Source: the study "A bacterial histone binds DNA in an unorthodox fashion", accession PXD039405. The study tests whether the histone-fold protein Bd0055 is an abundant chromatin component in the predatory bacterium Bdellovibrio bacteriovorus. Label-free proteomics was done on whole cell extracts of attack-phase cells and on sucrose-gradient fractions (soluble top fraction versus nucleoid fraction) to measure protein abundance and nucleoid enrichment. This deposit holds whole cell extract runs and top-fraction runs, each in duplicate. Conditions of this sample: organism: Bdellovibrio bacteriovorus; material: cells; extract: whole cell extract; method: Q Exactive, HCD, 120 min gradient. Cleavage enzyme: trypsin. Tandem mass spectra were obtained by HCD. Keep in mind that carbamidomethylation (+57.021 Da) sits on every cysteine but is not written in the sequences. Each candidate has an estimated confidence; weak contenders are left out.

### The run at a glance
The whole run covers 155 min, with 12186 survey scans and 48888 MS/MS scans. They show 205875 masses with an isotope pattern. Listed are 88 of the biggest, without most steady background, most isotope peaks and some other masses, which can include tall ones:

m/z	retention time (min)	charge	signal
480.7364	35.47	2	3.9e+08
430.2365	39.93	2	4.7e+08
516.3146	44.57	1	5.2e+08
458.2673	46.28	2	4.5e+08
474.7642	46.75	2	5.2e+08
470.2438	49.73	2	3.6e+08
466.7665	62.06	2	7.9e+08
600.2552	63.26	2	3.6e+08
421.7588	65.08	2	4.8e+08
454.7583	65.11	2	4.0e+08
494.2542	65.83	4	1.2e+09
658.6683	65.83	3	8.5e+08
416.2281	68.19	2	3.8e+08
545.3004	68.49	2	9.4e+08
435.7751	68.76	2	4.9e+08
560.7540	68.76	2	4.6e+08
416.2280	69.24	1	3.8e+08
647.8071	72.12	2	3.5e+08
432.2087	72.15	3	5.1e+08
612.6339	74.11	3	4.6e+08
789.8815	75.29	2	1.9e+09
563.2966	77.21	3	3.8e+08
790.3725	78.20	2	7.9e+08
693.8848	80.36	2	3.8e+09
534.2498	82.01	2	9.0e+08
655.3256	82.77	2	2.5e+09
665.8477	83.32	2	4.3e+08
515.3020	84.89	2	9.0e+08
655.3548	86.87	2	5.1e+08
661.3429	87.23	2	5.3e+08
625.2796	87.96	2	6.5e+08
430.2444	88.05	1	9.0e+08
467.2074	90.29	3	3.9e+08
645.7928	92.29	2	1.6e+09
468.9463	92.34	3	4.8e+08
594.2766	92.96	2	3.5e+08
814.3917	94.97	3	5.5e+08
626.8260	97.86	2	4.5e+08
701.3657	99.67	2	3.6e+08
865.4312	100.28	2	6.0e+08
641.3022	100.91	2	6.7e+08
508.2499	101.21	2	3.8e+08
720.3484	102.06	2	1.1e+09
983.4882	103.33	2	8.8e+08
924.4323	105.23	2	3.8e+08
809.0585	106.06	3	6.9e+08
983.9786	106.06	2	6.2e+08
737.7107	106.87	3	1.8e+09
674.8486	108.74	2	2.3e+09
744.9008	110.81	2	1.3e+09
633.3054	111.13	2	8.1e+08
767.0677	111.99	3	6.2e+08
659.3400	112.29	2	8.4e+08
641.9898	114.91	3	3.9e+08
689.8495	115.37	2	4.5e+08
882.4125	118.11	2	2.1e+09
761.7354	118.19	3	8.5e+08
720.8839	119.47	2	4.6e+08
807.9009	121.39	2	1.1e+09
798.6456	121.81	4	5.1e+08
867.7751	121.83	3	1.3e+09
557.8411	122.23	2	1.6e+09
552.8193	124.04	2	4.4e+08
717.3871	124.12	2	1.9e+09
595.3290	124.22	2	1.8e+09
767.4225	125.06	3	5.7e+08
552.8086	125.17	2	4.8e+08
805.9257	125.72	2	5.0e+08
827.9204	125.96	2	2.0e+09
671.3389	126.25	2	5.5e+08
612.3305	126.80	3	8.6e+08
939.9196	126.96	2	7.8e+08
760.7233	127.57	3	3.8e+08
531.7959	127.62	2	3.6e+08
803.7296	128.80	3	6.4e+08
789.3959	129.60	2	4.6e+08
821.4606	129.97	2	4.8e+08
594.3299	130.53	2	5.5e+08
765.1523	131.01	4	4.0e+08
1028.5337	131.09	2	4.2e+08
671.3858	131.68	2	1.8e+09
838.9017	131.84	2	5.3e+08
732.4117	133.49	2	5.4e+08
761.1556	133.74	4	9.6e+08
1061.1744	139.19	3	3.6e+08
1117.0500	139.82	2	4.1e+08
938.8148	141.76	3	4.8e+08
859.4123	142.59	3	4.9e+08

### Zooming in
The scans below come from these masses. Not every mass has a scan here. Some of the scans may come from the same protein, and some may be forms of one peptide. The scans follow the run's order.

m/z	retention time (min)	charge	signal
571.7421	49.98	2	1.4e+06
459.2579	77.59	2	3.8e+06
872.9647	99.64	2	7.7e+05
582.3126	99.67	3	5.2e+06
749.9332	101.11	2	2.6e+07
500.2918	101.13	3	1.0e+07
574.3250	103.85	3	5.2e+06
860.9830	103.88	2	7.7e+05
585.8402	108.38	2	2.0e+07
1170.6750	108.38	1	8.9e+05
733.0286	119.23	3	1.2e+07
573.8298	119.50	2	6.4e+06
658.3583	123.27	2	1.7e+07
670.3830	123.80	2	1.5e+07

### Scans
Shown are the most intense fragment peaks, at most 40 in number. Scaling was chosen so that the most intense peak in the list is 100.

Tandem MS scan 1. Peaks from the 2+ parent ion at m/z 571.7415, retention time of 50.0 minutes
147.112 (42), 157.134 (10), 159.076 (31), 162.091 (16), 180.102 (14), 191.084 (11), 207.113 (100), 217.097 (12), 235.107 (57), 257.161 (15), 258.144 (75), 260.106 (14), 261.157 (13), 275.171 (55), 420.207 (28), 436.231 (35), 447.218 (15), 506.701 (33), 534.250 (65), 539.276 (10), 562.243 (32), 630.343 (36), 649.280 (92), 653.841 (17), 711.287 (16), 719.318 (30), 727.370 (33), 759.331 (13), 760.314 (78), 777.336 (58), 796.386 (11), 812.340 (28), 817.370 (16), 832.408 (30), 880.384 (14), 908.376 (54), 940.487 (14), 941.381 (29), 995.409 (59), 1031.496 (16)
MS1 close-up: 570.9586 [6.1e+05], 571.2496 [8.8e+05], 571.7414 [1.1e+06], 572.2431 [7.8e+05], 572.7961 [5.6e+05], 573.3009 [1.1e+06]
Best match: FSMQDSGDQK [99%]
From: Orotidine 5'-phosphate decarboxylase (pyrF, Q6MIZ8)
Assigned peaks:
147.112 42 y1
157.134 10 ?
159.076 31 ?
162.091 16 ?
180.102 14 ?
191.084 11 ?
207.113 100 a2
217.097 12 b2-H2O
235.107 57 b2
257.161 15 y2-H2O
258.144 75 y2-NH3
260.106 14 int(MQ)
261.157 13 ?
275.171 55 y2
420.207 28 ?
436.231 35 ?
447.218 15 y4
506.701 33 ?
534.250 65 y5
539.276 10 ?
562.243 32 ?
630.343 36 ?
649.280 92 y6
653.841 17 ?
711.287 16 ?
719.318 30 ?
727.370 33 ?
759.331 13 y7-H2O
760.314 78 y7-NH3
777.336 58 y7
796.386 11 ?
812.340 28 ?
817.370 16 ?
832.408 30 ?
880.384 14 ?
908.376 54 y8
940.487 14 ?
941.381 29 ?
995.409 59 y9
1031.496 16 ?

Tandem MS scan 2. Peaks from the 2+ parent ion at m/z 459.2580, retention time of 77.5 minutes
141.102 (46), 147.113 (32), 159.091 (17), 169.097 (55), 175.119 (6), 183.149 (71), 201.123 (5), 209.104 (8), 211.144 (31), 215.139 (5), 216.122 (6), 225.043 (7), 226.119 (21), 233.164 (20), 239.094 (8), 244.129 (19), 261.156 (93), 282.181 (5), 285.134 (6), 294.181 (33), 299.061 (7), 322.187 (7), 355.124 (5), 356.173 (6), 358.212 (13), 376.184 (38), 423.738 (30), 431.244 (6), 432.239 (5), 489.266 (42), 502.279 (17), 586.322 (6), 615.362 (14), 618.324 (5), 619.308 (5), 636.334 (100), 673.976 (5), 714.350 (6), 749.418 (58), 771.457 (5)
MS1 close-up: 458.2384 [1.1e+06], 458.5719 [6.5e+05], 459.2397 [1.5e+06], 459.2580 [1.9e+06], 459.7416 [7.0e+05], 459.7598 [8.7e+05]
Best match: APIFLDNK [99%]
From: Orotidine 5'-phosphate decarboxylase (pyrF, Q6MIZ8)
Assigned peaks:
141.102 46 a2
147.113 32 y1
159.091 17 ?
169.097 55 b2
175.119 6 ?
183.149 71 int(PI-CO)
201.123 5 ?
209.104 8 ?
211.144 31 int(PI)
215.139 5 ?
216.122 6 ?
225.043 7 ?
226.119 21 ?
233.164 20 ?
239.094 8 ?
244.129 19 y2-NH3
261.156 93 y2
282.181 5 b3
285.134 6 ?
294.181 33 ?
299.061 7 ?
322.187 7 ?
355.124 5 ?
356.173 6 ?
358.212 13 int(PIF)
376.184 38 y3
423.738 30 y7^2
431.244 6 ?
432.239 5 ?
489.266 42 y4
502.279 17 ?
586.322 6 int(PIFLD)
615.362 14 ?
618.324 5 y5-H2O
619.308 5 y5-NH3
636.334 100 y5
673.976 5 ?
714.350 6 ?
749.418 58 y6
771.457 5 ?

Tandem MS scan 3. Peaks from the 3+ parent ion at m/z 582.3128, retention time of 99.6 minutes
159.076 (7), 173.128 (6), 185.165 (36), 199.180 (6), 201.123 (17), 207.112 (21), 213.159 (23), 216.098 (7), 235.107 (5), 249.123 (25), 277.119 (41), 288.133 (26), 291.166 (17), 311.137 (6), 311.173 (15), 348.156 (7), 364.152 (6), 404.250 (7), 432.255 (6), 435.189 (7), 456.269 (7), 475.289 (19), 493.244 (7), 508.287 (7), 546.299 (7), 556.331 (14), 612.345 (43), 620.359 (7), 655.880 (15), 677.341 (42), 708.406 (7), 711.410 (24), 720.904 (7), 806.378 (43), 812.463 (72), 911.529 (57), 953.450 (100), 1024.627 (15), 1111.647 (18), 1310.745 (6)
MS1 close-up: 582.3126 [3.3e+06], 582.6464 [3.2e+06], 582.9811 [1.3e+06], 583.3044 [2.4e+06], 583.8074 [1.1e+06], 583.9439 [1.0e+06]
Best match: ASFEAGASLVTVHALSGK [99%]
From: Orotidine 5'-phosphate decarboxylase (pyrF, Q6MIZ8)
Assigned peaks:
159.076 7 b2
173.128 6 int(SL-CO)
185.165 36 ?
199.180 6 ?
201.123 17 int(SL)
207.112 21 int(SF-CO)
213.159 23 ?
216.098 7 int(GAS)
235.107 5 int(SF)
249.123 25 int(FE-CO)
277.119 41 int(FE)
288.133 26 b3-H2O
291.166 17 y3
311.137 6 ?
311.173 15 ?
348.156 7 int(FEA)
364.152 6 int(SFE)
404.250 7 y4
432.255 6 ?
435.189 7 b4
456.269 7 y9^2
475.289 19 y5
493.244 7 ?
508.287 7 ?
546.299 7 ?
556.331 14 y11^2
612.345 43 y6
620.359 7 y13^2
655.880 15 y14^2
677.341 42 ?
708.406 7 ?
711.410 24 y7
720.904 7 ?
806.378 43 ?
812.463 72 y8
911.529 57 y9
953.450 100 ?
1024.627 15 y10
1111.647 18 y11
1310.745 6 y14
Probably co-isolated: VLFEMNGVTR, charge 2, m/z 583.31; its peaks: b2 213.16, y4 432.26, y5 546.30, y6 677.34, y7 806.38, y8 953.45

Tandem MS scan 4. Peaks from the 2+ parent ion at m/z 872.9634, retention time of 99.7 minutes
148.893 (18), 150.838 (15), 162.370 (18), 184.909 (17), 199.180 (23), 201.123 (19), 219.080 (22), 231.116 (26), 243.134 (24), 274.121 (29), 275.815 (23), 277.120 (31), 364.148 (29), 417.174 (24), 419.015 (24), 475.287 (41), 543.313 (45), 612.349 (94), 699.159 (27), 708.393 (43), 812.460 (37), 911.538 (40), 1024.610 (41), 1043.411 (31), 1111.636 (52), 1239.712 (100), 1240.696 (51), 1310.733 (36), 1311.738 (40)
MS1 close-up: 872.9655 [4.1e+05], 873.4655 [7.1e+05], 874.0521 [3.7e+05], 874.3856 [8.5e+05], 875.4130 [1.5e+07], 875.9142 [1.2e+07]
The same neutral mass as scan 3, at another charge and at about the same time. The peaks in common include that scan's y5, y6, y8, y9, y10, y11 and y14.
Best match: ASFEAGASLVTVHALSGK [90%]
From: Orotidine 5'-phosphate decarboxylase (pyrF, Q6MIZ8)
Assigned peaks:
148.893 18 ?
150.838 15 ?
162.370 18 ?
184.909 17 ?
199.180 23 ?
201.123 19 int(SL)
219.080 22 ?
231.116 26 ?
243.134 24 ?
274.121 29 ?
275.815 23 ?
277.120 31 int(FE)
364.148 29 int(SFE)
417.174 24 b4-H2O
419.015 24 ?
475.287 41 y5
543.313 45 ?
612.349 94 y6
699.159 27 ?
708.393 43 ?
812.460 37 y8
911.538 40 y9
1024.610 41 y10
1043.411 31 ?
1111.636 52 y11
1239.712 100 y13
1240.696 51 ?
1310.733 36 y14
1311.738 40 y14 iso1

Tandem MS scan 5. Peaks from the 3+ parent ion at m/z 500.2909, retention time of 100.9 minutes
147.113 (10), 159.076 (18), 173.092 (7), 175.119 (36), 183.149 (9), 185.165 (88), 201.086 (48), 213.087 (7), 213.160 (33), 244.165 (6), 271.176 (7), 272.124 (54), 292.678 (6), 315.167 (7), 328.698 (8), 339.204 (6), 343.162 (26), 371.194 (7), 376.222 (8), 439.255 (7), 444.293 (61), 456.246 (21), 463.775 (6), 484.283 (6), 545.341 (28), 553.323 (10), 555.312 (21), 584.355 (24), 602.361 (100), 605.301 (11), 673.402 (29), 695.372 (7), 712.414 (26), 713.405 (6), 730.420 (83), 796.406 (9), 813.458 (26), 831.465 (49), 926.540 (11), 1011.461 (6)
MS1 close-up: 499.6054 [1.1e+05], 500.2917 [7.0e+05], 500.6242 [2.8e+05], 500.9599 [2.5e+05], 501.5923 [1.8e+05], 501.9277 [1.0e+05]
Best match: LVAEAALTGAGTGVIR [99%]
From: Putative K(+)-stimulated pyrophosphate-energized sodium pump (ppa, Q6MMC1)
Assigned peaks:
147.113 10 ?
159.076 18 int(TG)
173.092 7 int(AE-CO)
175.119 36 y1
183.149 9 ?
185.165 88 a2
201.086 48 int(AE)
213.087 7 ?
213.160 33 b2
244.165 6 ?
271.176 7 y2-NH3
272.124 54 int(AEA)
292.678 6 y6-H2O^2
315.167 7 int(GTGV)
328.698 8 ?
339.204 6 ?
343.162 26 int(AEAA)
371.194 7 int(VAEA)
376.222 8 ?
439.255 7 ?
444.293 61 y4
456.246 21 ?
463.775 6 y10-H2O^2
484.283 6 ?
545.341 28 y5
553.323 10 ?
555.312 21 b6
584.355 24 y6-H2O
602.361 100 y6
605.301 11 ?
673.402 29 y7
695.372 7 ?
712.414 26 y8-H2O
713.405 6 ?
730.420 83 y8
796.406 9 ?
813.458 26 y9-H2O
831.465 49 y9
926.540 11 y10-H2O
1011.461 6 ?

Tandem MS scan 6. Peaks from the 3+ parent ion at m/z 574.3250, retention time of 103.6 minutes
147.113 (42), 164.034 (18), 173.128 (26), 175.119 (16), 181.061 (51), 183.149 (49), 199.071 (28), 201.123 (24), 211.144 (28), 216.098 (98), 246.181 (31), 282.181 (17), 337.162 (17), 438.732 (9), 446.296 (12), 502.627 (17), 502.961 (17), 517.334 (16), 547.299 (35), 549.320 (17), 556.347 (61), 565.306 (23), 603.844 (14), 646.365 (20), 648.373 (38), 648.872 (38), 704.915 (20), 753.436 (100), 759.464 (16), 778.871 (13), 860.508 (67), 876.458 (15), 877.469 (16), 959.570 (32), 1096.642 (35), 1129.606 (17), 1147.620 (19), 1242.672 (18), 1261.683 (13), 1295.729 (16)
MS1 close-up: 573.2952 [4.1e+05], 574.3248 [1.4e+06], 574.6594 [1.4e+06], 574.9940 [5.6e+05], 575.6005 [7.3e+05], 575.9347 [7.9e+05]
Best match: SQPIAQHVTELASLVK [99%]
From: Orotidine 5'-phosphate decarboxylase (pyrF, Q6MIZ8)
Assigned peaks:
147.113 42 y1
164.034 18 ?
173.128 26 int(VT-CO)
175.119 16 ?
181.061 51 ?
183.149 49 int(PI-CO)
199.071 28 b2-NH3
201.123 24 int(VT)
211.144 28 int(PI)
216.098 98 b2
246.181 31 y2
282.181 17 int(PIA)
337.162 17 int(AQH)
438.732 9 ?
446.296 12 y4
502.627 17 y14^3
502.961 17 y14^3 iso1
517.334 16 y5
547.299 35 int(PIAQH)
549.320 17 ?
556.347 61 ?
565.306 23 ?
603.844 14 y11-H2O^2
646.365 20 int(PIAQHV)
648.373 38 y12^2
648.872 38 y12^2 iso1
704.915 20 y13^2
753.436 100 y14^2
759.464 16 y7
778.871 13 ?
860.508 67 y8
876.458 15 ?
877.469 16 ?
959.570 32 y9
1096.642 35 y10
1129.606 17 ?
1147.620 19 ?
1242.672 18 ?
1261.683 13 ?
1295.729 16 y12

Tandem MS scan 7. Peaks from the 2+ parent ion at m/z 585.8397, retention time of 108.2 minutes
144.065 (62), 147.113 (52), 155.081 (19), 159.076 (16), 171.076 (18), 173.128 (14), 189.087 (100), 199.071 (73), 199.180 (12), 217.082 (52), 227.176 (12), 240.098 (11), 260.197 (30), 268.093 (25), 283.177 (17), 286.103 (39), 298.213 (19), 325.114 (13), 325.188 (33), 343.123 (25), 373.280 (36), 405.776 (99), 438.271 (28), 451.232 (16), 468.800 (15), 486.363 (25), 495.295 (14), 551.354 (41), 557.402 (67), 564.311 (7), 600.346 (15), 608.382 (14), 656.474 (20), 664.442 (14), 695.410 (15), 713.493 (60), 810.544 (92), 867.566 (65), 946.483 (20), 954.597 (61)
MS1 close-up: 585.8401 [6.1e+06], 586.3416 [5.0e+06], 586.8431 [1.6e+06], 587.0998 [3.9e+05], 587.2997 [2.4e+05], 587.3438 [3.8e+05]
Best match: DTSGPGVAILIK [99%]
From: Putative K(+)-stimulated pyrophosphate-energized sodium pump (ppa, Q6MMC1)
Assigned peaks:
144.065 62 ?
147.113 52 y1
155.081 19 int(GP)
159.076 16 ?
171.076 18 ?
173.128 14 ?
189.087 100 a2
199.071 73 b2-H2O
199.180 12 int(IL-CO)
217.082 52 b2
227.176 12 int(IL)
240.098 11 ?
260.197 30 y2
268.093 25 ?
283.177 17 ?
286.103 39 b3-H2O
298.213 19 int(AIL)
325.114 13 ?
325.188 33 int(PGVA)
343.123 25 b4-H2O
373.280 36 y3
405.776 99 y8^2
438.271 28 int(PGVAI)
451.232 16 ?
468.800 15 y10-H2O^2
486.363 25 y4
495.295 14 ?
551.354 41 int(PGVAIL)
557.402 67 y5
564.311 7 ?
600.346 15 ?
608.382 14 ?
656.474 20 y6
664.442 14 ?
695.410 15 ?
713.493 60 y7
810.544 92 y8
867.566 65 y9
946.483 20 ?
954.597 61 y10

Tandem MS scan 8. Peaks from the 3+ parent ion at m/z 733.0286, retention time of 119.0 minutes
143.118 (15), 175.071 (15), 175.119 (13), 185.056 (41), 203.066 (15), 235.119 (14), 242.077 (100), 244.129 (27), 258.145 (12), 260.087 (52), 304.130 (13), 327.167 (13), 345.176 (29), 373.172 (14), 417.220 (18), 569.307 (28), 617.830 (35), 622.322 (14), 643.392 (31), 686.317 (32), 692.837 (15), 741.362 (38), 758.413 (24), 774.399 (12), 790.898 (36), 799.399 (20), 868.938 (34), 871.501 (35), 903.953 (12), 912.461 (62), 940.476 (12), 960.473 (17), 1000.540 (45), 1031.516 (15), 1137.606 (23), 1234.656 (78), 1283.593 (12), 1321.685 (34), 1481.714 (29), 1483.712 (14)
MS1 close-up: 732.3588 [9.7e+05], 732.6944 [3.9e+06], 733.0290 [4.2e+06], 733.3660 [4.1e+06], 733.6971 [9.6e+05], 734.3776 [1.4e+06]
Best match: DSGLSGVVCSPHELDLLQNR selected as M+1 [99%]
From: Orotidine 5'-phosphate decarboxylase (pyrF, Q6MIZ8)
Assigned peaks:
143.118 15 ?
175.071 15 a2
175.119 13 y1
185.056 41 b2-H2O
203.066 15 b2
235.119 14 int(PH)
242.077 100 b3-H2O
244.129 27 int(SGV)
258.145 12 int(SGL)
260.087 52 b3
304.130 13 ?
327.167 13 ?
345.176 29 a4
373.172 14 b4
417.220 18 y3
569.307 28 y9^2
617.830 35 y10^2
622.322 14 ?
643.392 31 y5
686.317 32 ?
692.837 15 ?
741.362 38 y12^2
758.413 24 y6
774.399 12 ?
790.898 36 y13^2
799.399 20 ?
868.938 34 y15^2
871.501 35 y7
903.953 12 y16-NH3^2
912.461 62 y16^2
940.476 12 ?
960.473 17 y17-NH3^2
1000.540 45 y8
1031.516 15 ?
1137.606 23 y9
1234.656 78 y10
1283.593 12 ?
1321.685 34 y11
1481.714 29 y12
1483.712 14 ?

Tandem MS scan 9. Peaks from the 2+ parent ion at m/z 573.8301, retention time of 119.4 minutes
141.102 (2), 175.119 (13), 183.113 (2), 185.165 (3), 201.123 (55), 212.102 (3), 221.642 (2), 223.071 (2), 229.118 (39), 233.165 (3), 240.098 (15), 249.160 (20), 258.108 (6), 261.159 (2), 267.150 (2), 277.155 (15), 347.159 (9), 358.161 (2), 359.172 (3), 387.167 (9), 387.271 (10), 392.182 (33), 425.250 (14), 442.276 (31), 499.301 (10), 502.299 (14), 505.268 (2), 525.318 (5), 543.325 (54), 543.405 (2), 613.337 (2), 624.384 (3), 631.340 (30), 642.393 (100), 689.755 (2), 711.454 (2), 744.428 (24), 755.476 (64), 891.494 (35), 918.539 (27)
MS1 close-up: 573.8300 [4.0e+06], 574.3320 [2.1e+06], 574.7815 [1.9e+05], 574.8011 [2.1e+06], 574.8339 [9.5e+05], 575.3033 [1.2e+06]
Best match: DLYLVTPGIR [99%]
From: Orotidine 5'-phosphate decarboxylase (pyrF, Q6MIZ8)
Assigned peaks:
141.102 2 ?
175.119 13 y1
183.113 2 ?
185.165 3 ?
201.123 55 a2
212.102 3 ?
221.642 2 ?
223.071 2 ?
229.118 39 b2
233.165 3 ?
240.098 15 ?
249.160 20 int(LY-CO)
258.108 6 ?
261.159 2 ?
267.150 2 ?
277.155 15 int(LY)
347.159 9 ?
358.161 2 ?
359.172 3 ?
387.167 9 ?
387.271 10 ?
392.182 33 b3
425.250 14 y4-NH3
442.276 31 y4
499.301 10 ?
502.299 14 ?
505.268 2 b4
525.318 5 y5-H2O
543.325 54 y5
543.405 2 ?
613.337 2 ?
624.384 3 y6-H2O
631.340 30 ?
642.393 100 y6
689.755 2 ?
711.454 2 ?
744.428 24 ?
755.476 64 y7
891.494 35 ?
918.539 27 y8
Probably co-isolated: EQFLEDLVR, charge 2, m/z 574.80; its peaks: b2 258.11, y3 387.27, y4 502.30, y5 631.34, y6 744.43, y7 891.49

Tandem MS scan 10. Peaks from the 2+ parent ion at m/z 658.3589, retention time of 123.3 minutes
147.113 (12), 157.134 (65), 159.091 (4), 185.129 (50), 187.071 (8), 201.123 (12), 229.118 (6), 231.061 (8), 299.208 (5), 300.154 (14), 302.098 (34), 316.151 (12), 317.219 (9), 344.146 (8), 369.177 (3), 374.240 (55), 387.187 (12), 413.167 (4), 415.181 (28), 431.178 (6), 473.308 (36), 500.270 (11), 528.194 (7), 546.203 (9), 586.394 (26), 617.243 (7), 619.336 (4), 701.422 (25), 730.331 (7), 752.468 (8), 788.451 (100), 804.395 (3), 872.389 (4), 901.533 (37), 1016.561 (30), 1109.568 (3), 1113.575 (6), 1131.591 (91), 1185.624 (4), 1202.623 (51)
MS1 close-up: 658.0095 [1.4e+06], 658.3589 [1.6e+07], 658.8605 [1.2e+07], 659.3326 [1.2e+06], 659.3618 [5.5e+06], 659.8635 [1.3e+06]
Best match: IADDLSDIVGGIK [99%]
From: Orotidine 5'-phosphate decarboxylase (pyrF, Q6MIZ8)
Assigned peaks:
147.113 12 y1
157.134 65 a2
159.091 4 ?
185.129 50 b2
187.071 8 int(AD)
201.123 12 int(LS)
229.118 6 int(DL)
231.061 8 int(DD)
299.208 5 y3-H2O
300.154 14 b3
302.098 34 int(ADD)
316.151 12 int(DLS)
317.219 9 y3
344.146 8 int(DDL)
369.177 3 ?
374.240 55 y4
387.187 12 a4
413.167 4 ?
415.181 28 b4
431.178 6 int(DDLS)
473.308 36 y5
500.270 11 y10-NH3^2
528.194 7 ?
546.203 9 ?
586.394 26 y6
617.243 7 ?
619.336 4 ?
701.422 25 y7
730.331 7 b7
752.468 8 ?
788.451 100 y8
804.395 3 ?
872.389 4 ?
901.533 37 y9
1016.561 30 y10
1109.568 3 ?
1113.575 6 y11-H2O
1131.591 91 y11
1185.624 4 ?
1202.623 51 y12

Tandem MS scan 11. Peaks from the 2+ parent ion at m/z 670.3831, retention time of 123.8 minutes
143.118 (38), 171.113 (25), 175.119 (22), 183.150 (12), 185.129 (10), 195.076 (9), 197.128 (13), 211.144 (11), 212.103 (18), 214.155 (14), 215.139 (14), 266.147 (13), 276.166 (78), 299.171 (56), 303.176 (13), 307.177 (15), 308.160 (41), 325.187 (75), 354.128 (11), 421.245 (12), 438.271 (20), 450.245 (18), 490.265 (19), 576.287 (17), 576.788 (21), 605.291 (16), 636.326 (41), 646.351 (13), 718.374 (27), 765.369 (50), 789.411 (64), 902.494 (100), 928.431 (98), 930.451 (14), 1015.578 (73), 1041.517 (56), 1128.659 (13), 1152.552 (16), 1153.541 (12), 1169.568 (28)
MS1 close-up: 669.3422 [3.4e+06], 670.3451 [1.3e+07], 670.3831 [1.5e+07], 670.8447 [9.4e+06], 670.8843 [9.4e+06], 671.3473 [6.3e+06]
Best match: NPIILALDVDTR [99%]
From: Orotidine 5'-phosphate decarboxylase (pyrF, Q6MIZ8)
Assigned peaks:
143.118 38 ?
171.113 25 ?
175.119 22 y1
183.150 12 int(PI-CO)
185.129 10 int(LA)
195.076 9 b2-NH3
197.128 13 ?
211.144 11 int(PI)
212.103 18 b2
214.155 14 ?
215.139 14 ?
266.147 13 ?
276.166 78 y2
299.171 56 ?
303.176 13 ?
307.177 15 b3-H2O
308.160 41 b3-NH3
325.187 75 b3
354.128 11 ?
421.245 12 b4-NH3
438.271 20 b4
450.245 18 ?
490.265 19 y4
576.287 17 ?
576.788 21 ?
605.291 16 y5
636.326 41 ?
646.351 13 ?
718.374 27 y6
765.369 50 ?
789.411 64 y7
902.494 100 y8
928.431 98 ?
930.451 14 ?
1015.578 73 y9
1041.517 56 ?
1128.659 13 y10
1152.552 16 ?
1153.541 12 ?
1169.568 28 ?
Probably co-isolated: AVQLYEWFQR, charge 2, m/z 670.34; its peaks: b2 171.11, b3 299.17, y2 303.18, y3 450.25, y4 636.33, y5 765.37, y6 928.43, y7 1041.52, y8 1169.57

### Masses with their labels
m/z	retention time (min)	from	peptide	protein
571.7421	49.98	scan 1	FSMQDSGDQK	pyrF
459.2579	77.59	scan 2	APIFLDNK	pyrF
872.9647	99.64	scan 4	ASFEAGASLVTVHALSGK	pyrF
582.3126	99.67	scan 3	ASFEAGASLVTVHALSGK	pyrF
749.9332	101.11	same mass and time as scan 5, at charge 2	LVAEAALTGAGTGVIR	ppa
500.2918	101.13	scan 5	LVAEAALTGAGTGVIR	ppa
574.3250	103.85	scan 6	SQPIAQHVTELASLVK	pyrF
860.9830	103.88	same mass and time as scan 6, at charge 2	SQPIAQHVTELASLVK	pyrF
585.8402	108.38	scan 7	DTSGPGVAILIK	ppa
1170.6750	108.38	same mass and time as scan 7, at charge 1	DTSGPGVAILIK	ppa
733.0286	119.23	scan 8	DSGLSGVVCSPHELDLLQNR selected as M+1	pyrF
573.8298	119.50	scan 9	DLYLVTPGIR	pyrF
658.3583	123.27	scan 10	IADDLSDIVGGIK	pyrF
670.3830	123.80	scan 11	NPIILALDVDTR	pyrF

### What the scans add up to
- Scans 1, 2, 3, 4, 6, 8, 9, 10 and 11: 8 peptides of Orotidine 5'-phosphate decarboxylase (pyrF, Q6MIZ8). These scans cover residues 12-23, 29-41, 62-69, 83-100 and 141-196 of its 239 residues.
- Scans 5 and 7: 2 peptides of Putative K(+)-stimulated pyrophosphate-energized sodium pump (ppa, Q6MMC1). These scans cover residues 358-373 and 659-670 of its 688 residues.